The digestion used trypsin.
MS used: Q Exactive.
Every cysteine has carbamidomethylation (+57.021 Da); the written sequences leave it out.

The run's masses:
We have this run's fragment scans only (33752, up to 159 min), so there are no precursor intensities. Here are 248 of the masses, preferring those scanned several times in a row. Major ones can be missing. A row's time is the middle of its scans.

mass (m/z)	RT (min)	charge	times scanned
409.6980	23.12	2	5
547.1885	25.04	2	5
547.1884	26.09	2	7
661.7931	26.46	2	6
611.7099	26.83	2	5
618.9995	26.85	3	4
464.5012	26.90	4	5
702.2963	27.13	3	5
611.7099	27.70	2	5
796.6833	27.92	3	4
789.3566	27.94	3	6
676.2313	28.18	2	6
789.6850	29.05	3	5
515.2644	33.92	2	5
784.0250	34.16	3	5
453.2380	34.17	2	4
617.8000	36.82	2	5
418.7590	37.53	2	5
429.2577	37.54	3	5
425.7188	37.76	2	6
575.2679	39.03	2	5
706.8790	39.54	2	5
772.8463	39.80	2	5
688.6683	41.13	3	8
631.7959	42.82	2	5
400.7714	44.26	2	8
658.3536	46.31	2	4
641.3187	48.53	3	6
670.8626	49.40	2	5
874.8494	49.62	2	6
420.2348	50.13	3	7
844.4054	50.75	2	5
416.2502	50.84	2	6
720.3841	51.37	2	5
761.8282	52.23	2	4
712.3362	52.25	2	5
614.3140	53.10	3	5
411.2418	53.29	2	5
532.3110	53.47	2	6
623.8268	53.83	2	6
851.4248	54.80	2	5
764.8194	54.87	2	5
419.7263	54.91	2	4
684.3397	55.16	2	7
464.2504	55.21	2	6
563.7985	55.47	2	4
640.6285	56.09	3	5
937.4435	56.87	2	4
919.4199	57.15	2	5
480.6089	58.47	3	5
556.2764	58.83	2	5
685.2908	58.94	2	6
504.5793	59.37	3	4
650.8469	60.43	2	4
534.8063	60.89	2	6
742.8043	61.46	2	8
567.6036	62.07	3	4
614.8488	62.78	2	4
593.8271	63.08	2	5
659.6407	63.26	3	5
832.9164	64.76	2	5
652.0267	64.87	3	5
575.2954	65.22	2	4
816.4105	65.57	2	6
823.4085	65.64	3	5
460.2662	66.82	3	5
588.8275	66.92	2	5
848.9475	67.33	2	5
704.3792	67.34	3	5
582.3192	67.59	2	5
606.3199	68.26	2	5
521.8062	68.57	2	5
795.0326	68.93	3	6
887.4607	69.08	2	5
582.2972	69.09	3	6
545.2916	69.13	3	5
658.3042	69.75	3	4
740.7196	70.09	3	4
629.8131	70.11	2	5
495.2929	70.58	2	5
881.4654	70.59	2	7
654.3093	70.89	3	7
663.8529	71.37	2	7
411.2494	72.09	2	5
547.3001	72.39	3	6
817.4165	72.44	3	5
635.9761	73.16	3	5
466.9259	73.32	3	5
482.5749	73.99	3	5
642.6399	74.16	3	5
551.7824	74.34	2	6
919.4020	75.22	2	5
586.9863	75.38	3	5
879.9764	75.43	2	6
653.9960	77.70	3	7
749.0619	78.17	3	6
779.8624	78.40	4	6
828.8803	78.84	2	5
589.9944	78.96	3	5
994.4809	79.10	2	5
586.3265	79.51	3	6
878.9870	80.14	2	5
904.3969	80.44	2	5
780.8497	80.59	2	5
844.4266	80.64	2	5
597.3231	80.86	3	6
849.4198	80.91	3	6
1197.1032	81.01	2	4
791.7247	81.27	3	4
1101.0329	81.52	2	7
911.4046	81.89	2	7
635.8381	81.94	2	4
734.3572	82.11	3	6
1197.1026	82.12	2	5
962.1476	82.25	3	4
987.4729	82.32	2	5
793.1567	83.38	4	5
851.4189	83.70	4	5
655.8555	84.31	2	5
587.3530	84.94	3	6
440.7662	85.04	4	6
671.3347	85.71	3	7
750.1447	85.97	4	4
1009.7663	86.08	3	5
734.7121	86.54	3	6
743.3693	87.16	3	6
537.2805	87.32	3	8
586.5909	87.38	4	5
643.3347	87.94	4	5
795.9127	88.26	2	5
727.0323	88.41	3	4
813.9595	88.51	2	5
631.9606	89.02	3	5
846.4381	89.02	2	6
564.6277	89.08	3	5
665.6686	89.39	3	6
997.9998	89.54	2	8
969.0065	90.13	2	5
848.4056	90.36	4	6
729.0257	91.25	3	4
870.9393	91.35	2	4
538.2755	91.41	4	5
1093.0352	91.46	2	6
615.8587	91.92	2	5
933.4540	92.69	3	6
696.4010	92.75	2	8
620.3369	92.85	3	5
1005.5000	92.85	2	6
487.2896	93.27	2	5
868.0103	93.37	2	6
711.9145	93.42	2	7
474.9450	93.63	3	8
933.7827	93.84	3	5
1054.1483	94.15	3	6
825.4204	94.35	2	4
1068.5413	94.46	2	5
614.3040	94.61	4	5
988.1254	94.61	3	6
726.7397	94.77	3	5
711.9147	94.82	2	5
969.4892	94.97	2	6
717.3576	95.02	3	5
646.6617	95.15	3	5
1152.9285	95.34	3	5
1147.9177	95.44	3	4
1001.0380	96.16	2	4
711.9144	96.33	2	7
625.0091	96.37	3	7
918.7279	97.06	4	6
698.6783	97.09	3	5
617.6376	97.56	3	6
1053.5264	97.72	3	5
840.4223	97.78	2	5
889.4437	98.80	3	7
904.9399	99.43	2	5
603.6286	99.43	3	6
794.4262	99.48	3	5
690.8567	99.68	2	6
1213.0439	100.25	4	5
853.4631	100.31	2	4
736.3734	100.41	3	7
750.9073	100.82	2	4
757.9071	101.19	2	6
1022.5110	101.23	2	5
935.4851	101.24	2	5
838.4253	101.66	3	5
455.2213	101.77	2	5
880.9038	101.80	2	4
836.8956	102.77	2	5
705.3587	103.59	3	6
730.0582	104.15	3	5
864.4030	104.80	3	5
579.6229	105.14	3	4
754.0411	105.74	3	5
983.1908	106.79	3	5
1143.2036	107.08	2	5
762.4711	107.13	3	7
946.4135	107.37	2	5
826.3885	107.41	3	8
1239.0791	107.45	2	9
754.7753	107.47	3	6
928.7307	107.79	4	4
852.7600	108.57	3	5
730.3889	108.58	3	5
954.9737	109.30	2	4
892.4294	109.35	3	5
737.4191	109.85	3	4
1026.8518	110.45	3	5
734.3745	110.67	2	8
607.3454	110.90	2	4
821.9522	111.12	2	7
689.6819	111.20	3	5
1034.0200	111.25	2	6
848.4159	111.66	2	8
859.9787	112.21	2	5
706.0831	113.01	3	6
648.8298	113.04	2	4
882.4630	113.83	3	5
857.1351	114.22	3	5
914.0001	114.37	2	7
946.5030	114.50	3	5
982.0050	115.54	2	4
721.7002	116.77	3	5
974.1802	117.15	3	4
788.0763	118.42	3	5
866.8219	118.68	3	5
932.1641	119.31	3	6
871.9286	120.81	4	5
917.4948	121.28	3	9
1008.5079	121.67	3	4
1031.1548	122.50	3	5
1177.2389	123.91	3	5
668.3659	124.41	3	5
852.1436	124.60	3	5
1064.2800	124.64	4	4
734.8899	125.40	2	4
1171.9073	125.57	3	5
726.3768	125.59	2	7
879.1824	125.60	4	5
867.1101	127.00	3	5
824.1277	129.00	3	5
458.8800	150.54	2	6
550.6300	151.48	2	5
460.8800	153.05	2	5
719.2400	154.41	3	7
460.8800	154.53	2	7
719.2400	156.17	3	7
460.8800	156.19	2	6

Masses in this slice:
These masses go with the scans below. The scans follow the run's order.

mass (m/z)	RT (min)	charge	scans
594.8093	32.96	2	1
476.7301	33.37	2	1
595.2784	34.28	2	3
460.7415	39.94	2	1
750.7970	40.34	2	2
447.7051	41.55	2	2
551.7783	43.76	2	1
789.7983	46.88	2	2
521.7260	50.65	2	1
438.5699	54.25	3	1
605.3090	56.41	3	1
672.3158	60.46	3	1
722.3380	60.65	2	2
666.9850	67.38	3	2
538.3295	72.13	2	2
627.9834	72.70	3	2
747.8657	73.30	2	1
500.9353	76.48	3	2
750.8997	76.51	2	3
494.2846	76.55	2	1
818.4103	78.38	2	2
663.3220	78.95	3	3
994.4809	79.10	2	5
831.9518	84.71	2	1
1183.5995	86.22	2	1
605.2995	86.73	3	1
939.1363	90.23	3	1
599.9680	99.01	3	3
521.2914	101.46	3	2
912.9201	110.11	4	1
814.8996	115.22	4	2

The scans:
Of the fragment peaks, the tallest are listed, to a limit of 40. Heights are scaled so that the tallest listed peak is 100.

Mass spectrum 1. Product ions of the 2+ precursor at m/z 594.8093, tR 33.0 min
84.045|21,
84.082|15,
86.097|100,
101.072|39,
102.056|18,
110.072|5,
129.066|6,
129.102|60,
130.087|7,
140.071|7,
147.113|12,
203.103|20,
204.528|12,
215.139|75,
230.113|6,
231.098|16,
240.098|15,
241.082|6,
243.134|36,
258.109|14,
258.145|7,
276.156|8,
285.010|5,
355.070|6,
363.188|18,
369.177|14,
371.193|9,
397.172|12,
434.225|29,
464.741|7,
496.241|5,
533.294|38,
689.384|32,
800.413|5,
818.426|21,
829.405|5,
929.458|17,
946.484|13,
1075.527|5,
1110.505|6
Proposed sequence: LEQEGVVASEK (0.99)
Annotation:
84.045 immonium E-H2O
84.082 immonium K-NH3
86.097 immonium L/I
101.072 immonium Q
102.056 immonium E
129.102 y1-H2O
130.087 y1-NH3
147.113 y1
215.139 a2
230.113 internal EQ-CO
240.098 internal EQ-H2O
243.134 b2
258.109 internal EQ
258.145 y2-H2O
276.156 y2
363.188 y3
371.193 b3
434.225 y4
464.741 y9-H2O^2
533.294 y5
689.384 y7
800.413 y8-H2O
818.426 y8
929.458 y9-NH3
946.484 y9
1075.527 y10

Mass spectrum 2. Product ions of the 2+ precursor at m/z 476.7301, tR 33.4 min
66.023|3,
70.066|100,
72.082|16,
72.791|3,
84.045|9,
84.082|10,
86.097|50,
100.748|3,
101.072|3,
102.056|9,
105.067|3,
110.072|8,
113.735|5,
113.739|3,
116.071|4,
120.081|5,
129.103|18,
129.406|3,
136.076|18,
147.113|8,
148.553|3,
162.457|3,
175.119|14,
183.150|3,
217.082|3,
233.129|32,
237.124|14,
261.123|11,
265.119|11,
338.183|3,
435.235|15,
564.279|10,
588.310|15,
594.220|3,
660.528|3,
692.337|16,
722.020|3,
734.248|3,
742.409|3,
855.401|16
Proposed sequence: PYQEPYR (0.99)
Annotation:
70.066 immonium P
84.045 immonium E-H2O
101.072 immonium Q
102.056 immonium E
136.076 immonium Y
175.119 y1
233.129 a2
261.123 b2
338.183 y2
435.235 y3
564.279 y4
692.337 y5
855.401 y6

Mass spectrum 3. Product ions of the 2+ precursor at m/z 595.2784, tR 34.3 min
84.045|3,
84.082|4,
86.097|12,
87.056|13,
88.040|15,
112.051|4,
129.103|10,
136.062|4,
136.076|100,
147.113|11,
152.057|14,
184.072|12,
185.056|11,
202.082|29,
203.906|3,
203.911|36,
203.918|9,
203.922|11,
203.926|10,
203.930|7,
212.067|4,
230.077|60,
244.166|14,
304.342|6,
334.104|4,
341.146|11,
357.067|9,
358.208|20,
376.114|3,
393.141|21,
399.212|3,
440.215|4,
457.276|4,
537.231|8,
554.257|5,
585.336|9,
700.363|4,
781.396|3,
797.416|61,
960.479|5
Proposed sequence: NDYPDQVNPK (0.99)
Annotation:
84.045 immonium Q-NH3
84.082 immonium K-NH3
87.056 a1
88.040 immonium D
129.103 y1-H2O
136.076 immonium Y
147.113 y1
202.082 a2
212.067 b2-H2O
230.077 b2
244.166 y2
341.146 internal PDQ
358.208 y3
376.114 b3-NH3
393.141 b3
399.212 y7^2
440.215 internal PDQV
457.276 y4
554.257 internal PDQVN
585.336 y5
700.363 y6
797.416 y7
960.479 y8

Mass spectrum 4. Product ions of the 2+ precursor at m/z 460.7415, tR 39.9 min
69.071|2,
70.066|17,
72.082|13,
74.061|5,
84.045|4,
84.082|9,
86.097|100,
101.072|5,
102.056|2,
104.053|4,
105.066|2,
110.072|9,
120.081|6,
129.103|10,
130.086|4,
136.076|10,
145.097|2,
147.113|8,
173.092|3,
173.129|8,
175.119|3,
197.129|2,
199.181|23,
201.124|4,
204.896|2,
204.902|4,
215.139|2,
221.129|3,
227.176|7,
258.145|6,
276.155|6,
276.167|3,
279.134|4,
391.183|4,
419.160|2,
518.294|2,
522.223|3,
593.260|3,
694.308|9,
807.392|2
Proposed sequence: ILTAMDEK (0.99)
Annotation:
74.061 immonium T
84.045 immonium E-H2O
84.082 immonium K-NH3
86.097 immonium L/I
102.056 immonium E
104.053 immonium M
129.103 y1-H2O
130.086 y1-NH3
145.097 internal TA-CO
147.113 y1
173.092 internal TA
197.129 internal LT-H2O
199.181 a2
215.139 internal LT
227.176 b2
258.145 y2-H2O
276.155 y2
391.183 y3
419.160 internal TAMD
522.223 y4
593.260 y5
694.308 y6
807.392 y7

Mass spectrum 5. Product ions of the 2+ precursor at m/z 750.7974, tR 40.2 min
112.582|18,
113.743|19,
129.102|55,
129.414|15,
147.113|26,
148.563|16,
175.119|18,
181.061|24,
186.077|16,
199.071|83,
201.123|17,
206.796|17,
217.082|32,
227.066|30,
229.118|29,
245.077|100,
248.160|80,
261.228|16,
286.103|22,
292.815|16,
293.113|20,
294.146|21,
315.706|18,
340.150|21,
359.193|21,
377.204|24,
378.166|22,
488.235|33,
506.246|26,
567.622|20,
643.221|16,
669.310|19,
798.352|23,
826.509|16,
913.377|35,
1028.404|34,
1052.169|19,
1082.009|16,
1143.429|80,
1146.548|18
Proposed sequence: EDLDDDEYEETK (0.99)
Annotation:
129.102 y1-H2O
147.113 y1
201.123 internal DL-CO
217.082 a2
227.066 b2-H2O
229.118 internal DL
245.077 b2
248.160 y2
293.113 internal EY
340.150 b3-H2O
359.193 y3-H2O
377.204 y3
488.235 y4-H2O
506.246 y4
669.310 y5
798.352 y6
913.377 y7
1028.404 y8
1143.429 y9

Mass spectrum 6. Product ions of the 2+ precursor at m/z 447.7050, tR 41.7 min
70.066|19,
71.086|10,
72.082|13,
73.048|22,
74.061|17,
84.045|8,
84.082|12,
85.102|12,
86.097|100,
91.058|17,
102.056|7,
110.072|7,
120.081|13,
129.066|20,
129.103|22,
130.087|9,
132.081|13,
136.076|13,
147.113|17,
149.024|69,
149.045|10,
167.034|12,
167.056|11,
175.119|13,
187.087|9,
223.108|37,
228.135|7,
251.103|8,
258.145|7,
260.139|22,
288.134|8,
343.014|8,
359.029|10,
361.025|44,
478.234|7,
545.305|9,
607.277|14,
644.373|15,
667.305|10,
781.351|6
Proposed sequence: TWEAMEK (0.90)
Annotation:
74.061 a1
84.045 immonium E-H2O
84.082 immonium K-NH3
102.056 immonium E
129.103 y1-H2O
130.087 y1-NH3
147.113 y1
258.145 y2-H2O
260.139 a2
288.134 b2
478.234 y4
607.277 y5

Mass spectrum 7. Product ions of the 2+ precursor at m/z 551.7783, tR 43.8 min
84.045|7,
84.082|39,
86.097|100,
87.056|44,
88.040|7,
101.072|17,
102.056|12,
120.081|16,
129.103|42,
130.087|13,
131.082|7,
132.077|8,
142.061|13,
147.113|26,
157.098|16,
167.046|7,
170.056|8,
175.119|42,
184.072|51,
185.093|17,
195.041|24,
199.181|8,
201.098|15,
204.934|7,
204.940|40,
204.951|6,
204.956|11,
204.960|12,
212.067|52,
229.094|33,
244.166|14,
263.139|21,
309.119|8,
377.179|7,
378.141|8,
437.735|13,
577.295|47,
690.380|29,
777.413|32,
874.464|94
Proposed sequence: NNPSLSLSDR (0.99)
Annotation:
86.097 immonium L/I
87.056 a1
88.040 immonium D
157.098 internal PS-CO
175.119 y1
185.093 internal PS
201.098 a2
212.067 b2-NH3
229.094 b2
309.119 b3-NH3
377.179 y3
437.735 y8^2
577.295 y5
690.380 y6
777.413 y7
874.464 y8

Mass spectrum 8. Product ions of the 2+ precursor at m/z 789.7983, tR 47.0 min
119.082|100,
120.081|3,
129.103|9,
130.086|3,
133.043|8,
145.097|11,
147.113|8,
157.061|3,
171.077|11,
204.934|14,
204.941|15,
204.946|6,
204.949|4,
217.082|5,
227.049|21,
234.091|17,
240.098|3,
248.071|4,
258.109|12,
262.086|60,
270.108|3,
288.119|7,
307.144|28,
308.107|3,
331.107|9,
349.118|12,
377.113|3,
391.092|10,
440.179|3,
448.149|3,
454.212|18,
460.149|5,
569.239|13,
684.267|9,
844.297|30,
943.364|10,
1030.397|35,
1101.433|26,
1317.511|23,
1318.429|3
Proposed sequence: TCSEASVCDDFCK (0.99)
Annotation:
120.081 immonium F
129.103 y1-H2O
130.086 y1-NH3
133.043 immonium C(cam)
147.113 y1
217.082 internal SE
234.091 a2
248.071 internal CS
262.086 b2
270.108 internal SEA-H2O
288.119 internal SEA
307.144 y2
308.107 internal FC
331.107 b3-H2O
349.118 b3
377.113 internal CSE
391.092 internal CDD
448.149 internal CSEA
454.212 y3
460.149 b4-H2O
569.239 y4
684.267 y5
844.297 y6
943.364 y7
1030.397 y8
1101.433 y9
1317.511 y11

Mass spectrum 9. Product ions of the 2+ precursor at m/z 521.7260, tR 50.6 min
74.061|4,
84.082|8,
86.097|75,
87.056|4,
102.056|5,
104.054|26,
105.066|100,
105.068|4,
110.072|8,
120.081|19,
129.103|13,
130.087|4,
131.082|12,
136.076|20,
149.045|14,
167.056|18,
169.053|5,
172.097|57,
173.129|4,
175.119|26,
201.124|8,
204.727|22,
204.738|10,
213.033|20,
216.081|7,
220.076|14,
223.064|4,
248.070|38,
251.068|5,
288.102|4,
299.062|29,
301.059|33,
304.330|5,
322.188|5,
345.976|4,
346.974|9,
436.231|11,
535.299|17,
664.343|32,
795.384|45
Proposed sequence: SCMEVNFR (0.99)
Annotation:
87.056 immonium N
102.056 immonium E
104.054 immonium M
120.081 immonium F
175.119 y1
220.076 a2
248.070 b2
322.188 y2
436.231 y3
535.299 y4
664.343 y5
795.384 y6

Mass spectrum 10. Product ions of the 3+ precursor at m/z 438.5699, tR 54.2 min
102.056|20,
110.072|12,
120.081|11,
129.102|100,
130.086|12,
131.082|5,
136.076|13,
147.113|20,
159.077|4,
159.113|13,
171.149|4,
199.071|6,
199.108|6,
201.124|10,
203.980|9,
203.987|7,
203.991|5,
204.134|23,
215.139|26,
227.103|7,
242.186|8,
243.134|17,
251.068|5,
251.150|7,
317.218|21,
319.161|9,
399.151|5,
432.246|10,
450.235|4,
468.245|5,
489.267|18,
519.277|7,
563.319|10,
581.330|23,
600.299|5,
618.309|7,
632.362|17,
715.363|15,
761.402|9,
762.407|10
Proposed sequence: EDLKIPEGDLGK (0.99)
Annotation:
102.056 a1
129.102 y1-H2O
130.086 y1-NH3
147.113 y1
159.113 y3^2
204.134 y2
317.218 y3
399.151 internal PEGD
432.246 y4
468.245 b4-H2O
489.267 y5
581.330 b5-H2O
600.299 y6-H2O
618.309 y6
715.363 y7

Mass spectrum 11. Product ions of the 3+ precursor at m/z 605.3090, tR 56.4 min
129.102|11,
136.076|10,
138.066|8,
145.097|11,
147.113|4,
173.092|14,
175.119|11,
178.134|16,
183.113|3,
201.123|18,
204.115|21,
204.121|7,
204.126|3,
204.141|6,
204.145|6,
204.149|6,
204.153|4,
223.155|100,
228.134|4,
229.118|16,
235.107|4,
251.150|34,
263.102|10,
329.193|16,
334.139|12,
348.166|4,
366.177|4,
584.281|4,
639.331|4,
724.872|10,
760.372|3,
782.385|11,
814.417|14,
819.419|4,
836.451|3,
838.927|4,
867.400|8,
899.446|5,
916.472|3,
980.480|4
Proposed sequence: HIDFALNSPYGGGRPGR (0.99)
Annotation:
136.076 immonium Y
175.119 y1
201.123 internal ID-CO
223.155 a2
228.134 internal LN
229.118 internal ID
235.107 internal DF-CO
251.150 b2
263.102 internal DF
329.193 y3
334.139 internal DFA
348.166 b3-H2O
366.177 b3
584.281 b5
639.331 y7-NH3
724.872 y14^2
782.385 y15^2
819.419 y8
838.927 y16^2
899.446 y9-NH3
916.472 y9

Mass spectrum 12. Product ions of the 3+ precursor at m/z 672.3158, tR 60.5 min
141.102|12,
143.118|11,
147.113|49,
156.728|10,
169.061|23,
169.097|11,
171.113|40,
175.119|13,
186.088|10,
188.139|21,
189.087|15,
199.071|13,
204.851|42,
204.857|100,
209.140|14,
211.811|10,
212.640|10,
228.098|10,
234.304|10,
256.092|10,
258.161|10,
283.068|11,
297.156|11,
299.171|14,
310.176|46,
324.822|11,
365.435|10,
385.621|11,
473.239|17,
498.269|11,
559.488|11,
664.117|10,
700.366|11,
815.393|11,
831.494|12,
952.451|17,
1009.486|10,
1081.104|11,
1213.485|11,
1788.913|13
Proposed sequence: LGQSGPTM[Oxidation]FQHDLNYYK (0.99)
Annotation:
143.118 a2
147.113 y1
171.113 b2
299.171 b3
310.176 y2
473.239 y3
700.366 y5
815.393 y6
952.451 y7

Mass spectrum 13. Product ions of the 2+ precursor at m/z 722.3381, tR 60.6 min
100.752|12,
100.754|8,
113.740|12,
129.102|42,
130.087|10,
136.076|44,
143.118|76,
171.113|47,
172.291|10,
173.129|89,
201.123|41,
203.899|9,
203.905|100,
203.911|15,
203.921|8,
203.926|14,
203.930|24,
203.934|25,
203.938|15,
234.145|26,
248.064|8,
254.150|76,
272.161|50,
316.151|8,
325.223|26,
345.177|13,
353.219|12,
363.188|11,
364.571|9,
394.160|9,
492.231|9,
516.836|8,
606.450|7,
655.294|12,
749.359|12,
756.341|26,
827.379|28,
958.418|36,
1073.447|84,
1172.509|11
Proposed sequence: GLTVDMATYEESK (0.99)
Annotation:
129.102 y1-H2O
130.087 y1-NH3
136.076 immonium Y
143.118 a2
171.113 b2
173.129 internal TV-CO
201.123 internal TV
234.145 y2
254.150 b3-H2O
272.161 b3
316.151 internal TVD
345.177 y3-H2O
353.219 b4-H2O
363.188 y3
394.160 internal TYE
492.231 y4
655.294 y5
756.341 y6
827.379 y7
958.418 y8
1073.447 y9
1172.509 y10

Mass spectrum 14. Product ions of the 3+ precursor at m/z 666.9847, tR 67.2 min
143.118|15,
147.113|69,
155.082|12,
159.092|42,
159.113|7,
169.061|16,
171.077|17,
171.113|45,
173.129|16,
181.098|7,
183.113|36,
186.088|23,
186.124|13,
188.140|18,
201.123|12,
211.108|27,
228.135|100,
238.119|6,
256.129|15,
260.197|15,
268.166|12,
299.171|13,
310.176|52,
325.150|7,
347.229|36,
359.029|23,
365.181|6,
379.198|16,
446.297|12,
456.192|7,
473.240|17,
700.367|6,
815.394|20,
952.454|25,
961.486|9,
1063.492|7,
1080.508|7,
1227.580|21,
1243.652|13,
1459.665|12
Against scan 12, this peptide measures about 15.99 Da lighter. Recurring here: scan 12's b2, b3, y1, y2, y3, y5, y6 and y7.
Proposed sequence: LGQSGPTMFQHDLNYYK (0.99)
Annotation:
143.118 a2
147.113 y1
171.113 b2
238.119 internal GPT-H2O
256.129 internal GPT
299.171 b3
310.176 y2
473.240 y3
700.367 y5
815.394 y6
952.454 y7
1063.492 y8-NH3
1080.508 y8
1227.580 y9
1459.665 y11

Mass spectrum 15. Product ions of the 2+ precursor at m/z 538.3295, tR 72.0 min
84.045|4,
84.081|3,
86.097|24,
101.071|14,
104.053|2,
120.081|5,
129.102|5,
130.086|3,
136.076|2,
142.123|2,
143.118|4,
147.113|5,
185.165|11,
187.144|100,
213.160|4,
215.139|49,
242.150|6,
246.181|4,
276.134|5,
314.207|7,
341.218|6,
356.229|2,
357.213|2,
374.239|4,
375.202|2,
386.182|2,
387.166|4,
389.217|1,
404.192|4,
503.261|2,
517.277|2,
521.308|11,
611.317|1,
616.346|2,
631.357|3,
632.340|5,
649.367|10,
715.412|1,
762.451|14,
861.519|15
Proposed sequence: TLVIQFQVK (0.99)
Annotation:
84.045 immonium Q-NH3
84.081 immonium K-NH3
86.097 immonium L/I
101.071 immonium Q
120.081 immonium F
129.102 y1-H2O
130.086 y1-NH3
147.113 y1
185.165 internal LV-CO
187.144 a2
213.160 internal LV
215.139 b2
242.150 internal IQ
246.181 y2
276.134 internal QF
314.207 b3
341.218 internal VIQ
356.229 y3-H2O
357.213 y3-NH3
374.239 y3
375.202 internal FQV
389.217 internal IQF
404.192 internal QFQ
503.261 internal QFQV
517.277 internal IQFQ
521.308 y4
632.340 y5-NH3
649.367 y5
762.451 y6
861.519 y7

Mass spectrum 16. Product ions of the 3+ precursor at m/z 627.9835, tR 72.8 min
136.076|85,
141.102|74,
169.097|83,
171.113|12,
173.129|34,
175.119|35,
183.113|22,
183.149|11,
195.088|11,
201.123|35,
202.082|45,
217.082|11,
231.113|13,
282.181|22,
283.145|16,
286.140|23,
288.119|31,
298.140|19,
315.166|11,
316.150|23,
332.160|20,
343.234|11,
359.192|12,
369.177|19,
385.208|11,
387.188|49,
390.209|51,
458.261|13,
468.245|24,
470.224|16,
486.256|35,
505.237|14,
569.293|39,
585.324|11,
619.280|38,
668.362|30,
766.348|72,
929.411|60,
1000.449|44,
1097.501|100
Proposed sequence: VTDAVVTVPAYFNDSQR (0.99)
Annotation:
136.076 immonium Y
141.102 internal PA-CO
169.097 internal PA
171.113 internal AV
173.129 a2
175.119 y1
183.113 b2-H2O
201.123 b2
217.082 internal TD
286.140 internal DAV
288.119 internal TDA
298.140 b3-H2O
316.150 b3
332.160 internal PAY
359.192 a4
369.177 b4-H2O
385.208 internal DAVV
387.188 b4
390.209 y3
458.261 a5
468.245 b5-H2O
486.256 b5
505.237 y4
585.324 b6
619.280 y5
668.362 b7-H2O
766.348 y6
929.411 y7
1000.449 y8
1097.501 y9

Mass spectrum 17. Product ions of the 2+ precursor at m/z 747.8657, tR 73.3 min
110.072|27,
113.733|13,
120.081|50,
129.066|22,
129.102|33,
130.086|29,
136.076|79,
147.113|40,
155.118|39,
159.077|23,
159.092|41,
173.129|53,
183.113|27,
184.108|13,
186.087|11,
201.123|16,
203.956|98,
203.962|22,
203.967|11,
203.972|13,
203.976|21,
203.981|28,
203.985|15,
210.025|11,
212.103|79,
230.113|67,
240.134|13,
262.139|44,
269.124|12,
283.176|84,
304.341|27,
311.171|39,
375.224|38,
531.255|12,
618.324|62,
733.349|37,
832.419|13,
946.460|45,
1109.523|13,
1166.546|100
Proposed sequence: AGTVGYNVDGWLDK (0.99)
Annotation:
129.066 b2
129.102 y1-H2O
130.086 y1-NH3
136.076 immonium Y
147.113 y1
159.077 internal GT
159.092 immonium W
173.129 internal TV-CO
183.113 internal TV-H2O
201.123 internal TV
212.103 b3-H2O
230.113 b3
262.139 y2
311.171 b4-H2O
375.224 y3
531.255 b6-H2O
618.324 y5
733.349 y6
832.419 y7
946.460 y8
1109.523 y9
1166.546 y10

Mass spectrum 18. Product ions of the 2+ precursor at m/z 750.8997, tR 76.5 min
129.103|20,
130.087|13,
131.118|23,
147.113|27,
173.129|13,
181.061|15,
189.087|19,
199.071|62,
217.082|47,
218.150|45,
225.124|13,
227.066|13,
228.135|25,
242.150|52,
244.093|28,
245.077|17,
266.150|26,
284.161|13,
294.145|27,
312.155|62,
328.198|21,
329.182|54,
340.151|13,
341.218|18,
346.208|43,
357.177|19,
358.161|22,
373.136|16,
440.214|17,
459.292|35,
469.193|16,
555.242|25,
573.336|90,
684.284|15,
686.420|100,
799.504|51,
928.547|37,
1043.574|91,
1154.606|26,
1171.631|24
Proposed sequence: ESLQDEIINLQAK (0.99)
Annotation:
129.103 y1-H2O
130.087 y1-NH3
147.113 y1
189.087 a2
199.071 b2-H2O
217.082 b2
218.150 y2
227.066 internal DE-H2O
228.135 internal IN
242.150 internal LQ
244.093 internal QD
245.077 internal DE
312.155 b3-H2O
328.198 y3-H2O
329.182 y3-NH3
340.151 internal DEI-H2O
341.218 internal IIN
346.208 y3
357.177 internal LQD
358.161 internal DEI
373.136 internal QDE
440.214 b4-H2O
459.292 y4
555.242 b5-H2O
573.336 y5
684.284 b6-H2O
686.420 y6
799.504 y7
928.547 y8
1043.574 y9
1154.606 y10-NH3
1171.631 y10

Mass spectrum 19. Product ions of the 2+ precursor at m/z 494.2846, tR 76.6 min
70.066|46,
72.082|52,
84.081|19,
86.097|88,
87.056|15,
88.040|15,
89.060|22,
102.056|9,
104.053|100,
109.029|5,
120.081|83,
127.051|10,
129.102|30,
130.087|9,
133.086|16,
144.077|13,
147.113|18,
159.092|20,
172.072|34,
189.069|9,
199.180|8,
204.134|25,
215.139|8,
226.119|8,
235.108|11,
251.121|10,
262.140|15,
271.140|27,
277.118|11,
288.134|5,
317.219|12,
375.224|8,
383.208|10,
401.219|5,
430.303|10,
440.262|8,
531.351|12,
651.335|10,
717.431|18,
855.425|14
Proposed sequence: NGVWTLLGK (0.50) / NGVWTLIGK (0.50)
These differ only by I and L, which have the same mass.
Annotation (first sequence):
72.082 immonium V
84.081 immonium K-NH3
86.097 immonium L/I
87.056 a1
129.102 y1-H2O
130.087 y1-NH3
144.077 a2
147.113 y1
159.092 immonium W
172.072 b2
204.134 y2
215.139 internal TL
271.140 b3
288.134 internal WT
317.219 y3
383.208 internal WTL-H2O
401.219 internal WTL
430.303 y4
531.351 y5
717.431 y6

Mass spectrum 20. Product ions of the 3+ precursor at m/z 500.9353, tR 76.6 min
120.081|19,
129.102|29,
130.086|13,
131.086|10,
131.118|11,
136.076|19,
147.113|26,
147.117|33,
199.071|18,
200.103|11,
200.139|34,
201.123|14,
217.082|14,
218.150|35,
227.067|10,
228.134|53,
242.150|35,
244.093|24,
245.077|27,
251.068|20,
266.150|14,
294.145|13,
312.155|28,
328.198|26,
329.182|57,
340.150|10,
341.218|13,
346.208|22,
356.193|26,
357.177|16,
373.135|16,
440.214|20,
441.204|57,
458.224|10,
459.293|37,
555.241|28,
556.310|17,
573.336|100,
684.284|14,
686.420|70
Same neutral mass as scan 18, at another charge and at about the same time. The peaks in common include that scan's b2, y1, y2, y3, y4, y5 and y6.
Proposed sequence: ESLQDEIINLQAK (0.99)
Annotation:
129.102 y1-H2O
130.086 y1-NH3
147.113 y1
199.071 b2-H2O
200.103 internal QA
200.139 y2-H2O
201.123 y2-NH3
217.082 b2
218.150 y2
227.067 internal DE-H2O
228.134 internal IN
242.150 internal LQ
244.093 internal QD
245.077 internal DE
312.155 b3-H2O
328.198 y3-H2O
329.182 y3-NH3
341.218 internal IIN
346.208 y3
356.193 internal NLQ
357.177 internal LQD
373.135 internal QDE
440.214 b4-H2O
458.224 b4
459.293 y4
555.241 b5-H2O
556.310 y5-NH3
573.336 y5
684.284 b6-H2O
686.420 y6

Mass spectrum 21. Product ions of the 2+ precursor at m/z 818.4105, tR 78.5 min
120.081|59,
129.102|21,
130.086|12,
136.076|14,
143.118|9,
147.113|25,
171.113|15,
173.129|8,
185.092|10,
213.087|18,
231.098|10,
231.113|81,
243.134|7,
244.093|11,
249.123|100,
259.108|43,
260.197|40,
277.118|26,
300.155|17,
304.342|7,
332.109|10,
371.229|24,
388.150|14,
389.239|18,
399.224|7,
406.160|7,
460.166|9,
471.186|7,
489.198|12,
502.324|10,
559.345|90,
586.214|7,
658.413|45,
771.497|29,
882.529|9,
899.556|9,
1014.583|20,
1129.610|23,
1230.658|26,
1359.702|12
Proposed sequence: EFETDDQLVGLELK (0.99)
Annotation:
120.081 immonium F
129.102 y1-H2O
130.086 y1-NH3
143.118 internal GL-CO
147.113 y1
171.113 internal GL
213.087 internal ET-H2O
231.098 internal ET
243.134 internal LE
244.093 internal DQ
249.123 a2
259.108 b2-H2O
260.197 y2
277.118 b2
300.155 internal GLE
332.109 internal TDD
371.229 y3-H2O
388.150 b3-H2O
389.239 y3
399.224 internal VGLE
406.160 b3
460.166 internal TDDQ
489.198 b4-H2O
502.324 y4
559.345 y5
658.413 y6
771.497 y7
882.529 y8-NH3
899.556 y8
1014.583 y9
1129.610 y10
1230.658 y11
1359.702 y12

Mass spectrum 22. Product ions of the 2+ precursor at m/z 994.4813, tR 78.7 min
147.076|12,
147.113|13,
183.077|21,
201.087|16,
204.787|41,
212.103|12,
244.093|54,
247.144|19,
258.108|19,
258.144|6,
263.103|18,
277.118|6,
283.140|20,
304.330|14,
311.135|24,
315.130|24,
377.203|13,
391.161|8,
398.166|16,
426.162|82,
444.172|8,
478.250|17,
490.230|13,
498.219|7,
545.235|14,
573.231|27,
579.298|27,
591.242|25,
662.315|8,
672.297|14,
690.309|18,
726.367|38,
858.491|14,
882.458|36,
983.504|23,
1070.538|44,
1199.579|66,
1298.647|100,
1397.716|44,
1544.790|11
Proposed sequence: EAGADFVVESTGVFTTTEK (0.99)
Annotation:
147.113 y1
183.077 b2-H2O
201.087 b2
244.093 internal GAD
247.144 internal FV
258.108 b3
258.144 y2-H2O
263.103 internal DF
311.135 b4-H2O
315.130 internal AGAD
377.203 y3
391.161 internal GADF
426.162 b5-H2O
444.172 b5
478.250 y4
573.231 b6-H2O
579.298 y5
591.242 b6
662.315 a7
672.297 b7-H2O
690.309 b7
726.367 y6
882.458 y8
983.504 y9
1070.538 y10
1199.579 y11
1298.647 y12
1397.716 y13
1544.790 y14

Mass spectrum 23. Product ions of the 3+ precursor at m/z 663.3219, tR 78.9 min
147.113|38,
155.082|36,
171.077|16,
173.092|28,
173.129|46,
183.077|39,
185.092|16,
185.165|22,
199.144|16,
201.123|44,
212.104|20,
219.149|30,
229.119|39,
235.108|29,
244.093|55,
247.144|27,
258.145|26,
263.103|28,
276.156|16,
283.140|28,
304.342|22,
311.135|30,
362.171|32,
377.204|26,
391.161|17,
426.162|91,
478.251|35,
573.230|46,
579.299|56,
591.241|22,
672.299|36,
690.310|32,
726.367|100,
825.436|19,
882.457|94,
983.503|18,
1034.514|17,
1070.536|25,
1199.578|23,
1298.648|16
The same neutral mass as scan 22, in a different charge state and at about the same time. The peaks in common include that scan's y4, y5, y6, y8, y9, y10, y11 and y12.
Proposed sequence: EAGADFVVESTGVFTTTEK (0.99)
Annotation:
147.113 y1
173.092 a2
183.077 b2-H2O
199.144 internal VV
201.123 internal VE-CO
219.149 internal FV-CO
229.119 internal VE
235.108 internal DF-CO
244.093 internal GAD
247.144 internal FV
258.145 y2-H2O
263.103 internal DF
276.156 y2
311.135 b4-H2O
362.171 internal DFV
377.204 y3
391.161 internal GADF
426.162 b5-H2O
478.251 y4
573.230 b6-H2O
579.299 y5
591.241 b6
672.299 b7-H2O
690.310 b7
726.367 y6
825.436 y7
882.457 y8
983.503 y9
1070.536 y10
1199.578 y11
1298.648 y12

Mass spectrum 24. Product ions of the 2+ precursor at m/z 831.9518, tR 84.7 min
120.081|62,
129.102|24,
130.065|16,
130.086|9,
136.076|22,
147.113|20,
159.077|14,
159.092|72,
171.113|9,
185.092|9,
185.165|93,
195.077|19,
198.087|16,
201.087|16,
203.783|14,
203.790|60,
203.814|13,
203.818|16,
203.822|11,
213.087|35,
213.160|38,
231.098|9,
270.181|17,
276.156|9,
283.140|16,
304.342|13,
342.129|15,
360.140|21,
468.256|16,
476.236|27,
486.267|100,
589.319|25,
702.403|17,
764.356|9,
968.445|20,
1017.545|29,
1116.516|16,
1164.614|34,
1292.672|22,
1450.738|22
Proposed sequence: VLGTGAFSEVILAEEK (0.99)
Annotation:
120.081 immonium F
129.102 y1-H2O
130.086 y1-NH3
147.113 y1
159.077 internal GT
171.113 internal LG
185.165 a2
201.087 internal AE
213.160 b2
270.181 b3
276.156 y2
476.236 y4
589.319 y5
702.403 y6
1017.545 y9
1164.614 y10
1292.672 y12
1450.738 y14

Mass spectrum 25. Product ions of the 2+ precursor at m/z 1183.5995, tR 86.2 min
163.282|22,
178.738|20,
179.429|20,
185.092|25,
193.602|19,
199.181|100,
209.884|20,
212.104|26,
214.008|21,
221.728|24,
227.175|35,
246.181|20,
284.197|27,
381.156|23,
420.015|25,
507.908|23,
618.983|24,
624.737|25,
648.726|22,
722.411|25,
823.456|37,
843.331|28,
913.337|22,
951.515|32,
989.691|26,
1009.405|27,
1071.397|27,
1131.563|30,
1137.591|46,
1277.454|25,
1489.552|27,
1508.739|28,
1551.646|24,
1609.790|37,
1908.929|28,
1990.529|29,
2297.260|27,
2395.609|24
Proposed sequence: LIGSSPTTTDQQWQTTLDFVK (0.99)
Annotation:
199.181 a2
227.175 b2
246.181 y2
284.197 b3
722.411 y6
823.456 y7
951.515 y8
1137.591 y9
1508.739 y12
1609.790 y13
1908.929 y16

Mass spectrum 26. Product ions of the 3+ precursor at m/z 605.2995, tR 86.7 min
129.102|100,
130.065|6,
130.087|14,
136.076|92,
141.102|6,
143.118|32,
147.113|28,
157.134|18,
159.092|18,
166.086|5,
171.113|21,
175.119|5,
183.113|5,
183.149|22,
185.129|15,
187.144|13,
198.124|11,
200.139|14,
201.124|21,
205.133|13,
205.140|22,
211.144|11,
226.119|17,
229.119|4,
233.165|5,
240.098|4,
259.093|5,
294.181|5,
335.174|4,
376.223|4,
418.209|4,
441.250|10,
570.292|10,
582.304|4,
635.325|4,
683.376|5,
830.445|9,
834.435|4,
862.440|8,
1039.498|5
Proposed sequence: AKPQPAM[Oxidation]EDFLEFFK (0.99)
Annotation:
129.102 y1-H2O
130.087 y1-NH3
147.113 y1
183.113 b2-NH3
200.139 b2
294.181 y2
441.250 y3
570.292 y4
683.376 y5
830.445 y6

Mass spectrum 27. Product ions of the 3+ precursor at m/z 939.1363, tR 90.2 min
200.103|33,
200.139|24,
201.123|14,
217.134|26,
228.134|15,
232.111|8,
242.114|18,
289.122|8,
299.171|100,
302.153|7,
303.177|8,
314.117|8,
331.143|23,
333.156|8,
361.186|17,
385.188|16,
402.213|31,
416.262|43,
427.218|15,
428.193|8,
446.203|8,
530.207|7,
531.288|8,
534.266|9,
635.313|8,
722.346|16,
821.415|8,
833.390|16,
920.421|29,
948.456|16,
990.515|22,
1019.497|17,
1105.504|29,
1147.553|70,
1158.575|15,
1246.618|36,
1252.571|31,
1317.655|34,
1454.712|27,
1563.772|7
Proposed sequence: VAQMASFISPLTDHAVGAASQMADIQR (0.90)
Annotation:
200.103 internal AQ
201.123 internal IS
228.134 internal AVG
299.171 b3
303.177 y2
331.143 internal AQM
416.262 y3
427.218 internal PLTD
531.288 y4
635.313 internal PLTDHA
948.456 y8
1019.497 y9
1147.553 y11
1246.618 y12
1317.655 y13
1454.712 y14

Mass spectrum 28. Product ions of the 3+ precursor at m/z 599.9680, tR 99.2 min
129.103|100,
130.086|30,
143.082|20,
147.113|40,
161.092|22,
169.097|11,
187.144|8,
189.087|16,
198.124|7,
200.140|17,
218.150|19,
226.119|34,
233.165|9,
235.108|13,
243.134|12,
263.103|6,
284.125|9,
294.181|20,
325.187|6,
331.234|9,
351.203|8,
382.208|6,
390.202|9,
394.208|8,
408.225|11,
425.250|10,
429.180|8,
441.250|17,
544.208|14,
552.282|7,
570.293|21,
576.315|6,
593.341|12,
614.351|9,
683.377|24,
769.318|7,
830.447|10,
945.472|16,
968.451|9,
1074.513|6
Against scan 26, this peptide measures about 15.99 Da lighter. The peaks in common include scan 26's b2, y1, y2, y3, y4, y5 and y6.
Proposed sequence: AKPQPAMEDFLEFFK (0.99)
Annotation:
129.103 y1-H2O
130.086 y1-NH3
147.113 y1
169.097 internal PA
198.124 internal PQ-CO
200.140 b2
226.119 internal PQ
235.108 internal DF-CO
243.134 internal LE
263.103 internal DF
294.181 y2
390.202 internal FLE
394.208 internal PQPA
408.225 b4-NH3
425.250 b4
429.180 internal PAME
441.250 y3
544.208 internal PAMED
552.282 y4-H2O
570.293 y4
576.315 b6-NH3
593.341 b6
683.377 y5
830.447 y6
945.472 y7
968.451 b9
1074.513 y8

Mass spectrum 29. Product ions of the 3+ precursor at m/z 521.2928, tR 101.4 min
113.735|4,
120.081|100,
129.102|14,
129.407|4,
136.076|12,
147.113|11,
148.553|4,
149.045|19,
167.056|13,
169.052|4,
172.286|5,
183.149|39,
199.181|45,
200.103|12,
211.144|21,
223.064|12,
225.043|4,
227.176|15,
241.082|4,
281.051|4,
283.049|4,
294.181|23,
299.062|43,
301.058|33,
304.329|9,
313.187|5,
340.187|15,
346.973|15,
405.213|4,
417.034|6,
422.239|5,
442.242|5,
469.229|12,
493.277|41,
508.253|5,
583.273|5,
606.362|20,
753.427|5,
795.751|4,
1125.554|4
Proposed sequence: ILPLEENFLAQFK (0.99)
Annotation:
120.081 immonium F
129.102 y1-H2O
147.113 y1
183.149 internal LP-CO
199.181 a2
200.103 internal AQ
211.144 internal LP
227.176 b2
294.181 y2
313.187 internal LAQ
340.187 internal PLE
405.213 y3-NH3
422.239 y3
469.229 internal PLEE
493.277 y4
583.273 internal PLEEN
606.362 y5
753.427 y6
1125.554 y9

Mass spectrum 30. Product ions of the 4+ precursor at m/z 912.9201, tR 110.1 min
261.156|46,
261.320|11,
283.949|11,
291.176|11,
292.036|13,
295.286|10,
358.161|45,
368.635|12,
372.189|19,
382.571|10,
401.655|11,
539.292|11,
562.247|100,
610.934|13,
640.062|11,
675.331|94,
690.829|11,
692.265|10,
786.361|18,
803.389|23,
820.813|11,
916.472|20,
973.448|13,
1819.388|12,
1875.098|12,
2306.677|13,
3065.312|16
Proposed sequence: DEIISMFHPEESPHMFDVVSEEFLQLGDENK (0.60) / anything else (0.40)
Annotation:
261.156 y2
358.161 b3
372.189 y3-H2O
562.247 y5
675.331 y6
786.361 y7-NH3
803.389 y7
916.472 y8
973.448 b8

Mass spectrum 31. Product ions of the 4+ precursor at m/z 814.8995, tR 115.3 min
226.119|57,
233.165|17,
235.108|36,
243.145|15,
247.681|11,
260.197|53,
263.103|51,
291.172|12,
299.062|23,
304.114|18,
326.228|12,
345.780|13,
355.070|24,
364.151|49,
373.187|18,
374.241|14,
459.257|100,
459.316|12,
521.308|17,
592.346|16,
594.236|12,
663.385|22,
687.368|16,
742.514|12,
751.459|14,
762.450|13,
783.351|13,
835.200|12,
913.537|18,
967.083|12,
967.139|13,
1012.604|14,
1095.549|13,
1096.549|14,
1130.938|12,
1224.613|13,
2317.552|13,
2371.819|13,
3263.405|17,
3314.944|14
Proposed sequence: ISTDFLEEEITKFEDHVQSMDVAAFNKI (0.90)
Annotation:
260.197 y2
374.241 y3
521.308 y4
592.346 y5
663.385 y6
762.450 y7
1095.549 y10
1096.549 y10 isotope

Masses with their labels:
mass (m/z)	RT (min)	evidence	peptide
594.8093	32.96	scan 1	LEQEGVVASEK
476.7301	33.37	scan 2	PYQEPYR
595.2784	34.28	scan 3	NDYPDQVNPK
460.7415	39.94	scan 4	ILTAMDEK
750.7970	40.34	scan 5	EDLDDDEYEETK
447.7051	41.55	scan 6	TWEAMEK
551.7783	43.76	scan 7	NNPSLSLSDR
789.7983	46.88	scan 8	TCSEASVCDDFCK
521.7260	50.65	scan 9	SCMEVNFR
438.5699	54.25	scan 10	EDLKIPEGDLGK
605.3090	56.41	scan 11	HIDFALNSPYGGGRPGR
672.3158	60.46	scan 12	LGQSGPTM[Oxidation]FQHDLNYYK
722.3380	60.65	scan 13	GLTVDMATYEESK
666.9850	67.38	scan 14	LGQSGPTMFQHDLNYYK
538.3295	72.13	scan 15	TLVIQFQVK
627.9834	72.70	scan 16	VTDAVVTVPAYFNDSQR
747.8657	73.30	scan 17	AGTVGYNVDGWLDK
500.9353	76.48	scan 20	ESLQDEIINLQAK
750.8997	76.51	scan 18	ESLQDEIINLQAK
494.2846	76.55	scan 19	NGVWTLLGK (I or L uncertain)
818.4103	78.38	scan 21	EFETDDQLVGLELK
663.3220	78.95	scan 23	EAGADFVVESTGVFTTTEK
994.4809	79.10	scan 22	EAGADFVVESTGVFTTTEK
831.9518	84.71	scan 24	VLGTGAFSEVILAEEK
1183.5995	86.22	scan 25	LIGSSPTTTDQQWQTTLDFVK
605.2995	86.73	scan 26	AKPQPAM[Oxidation]EDFLEFFK
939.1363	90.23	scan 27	VAQMASFISPLTDHAVGAASQMADIQR
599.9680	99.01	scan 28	AKPQPAMEDFLEFFK
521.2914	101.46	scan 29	ILPLEENFLAQFK
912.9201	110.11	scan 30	DEIISMFHPEESPHMFDVVSEEFLQLGDENK (uncertain)
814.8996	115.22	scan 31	ISTDFLEEEITKFEDHVQSMDVAAFNKI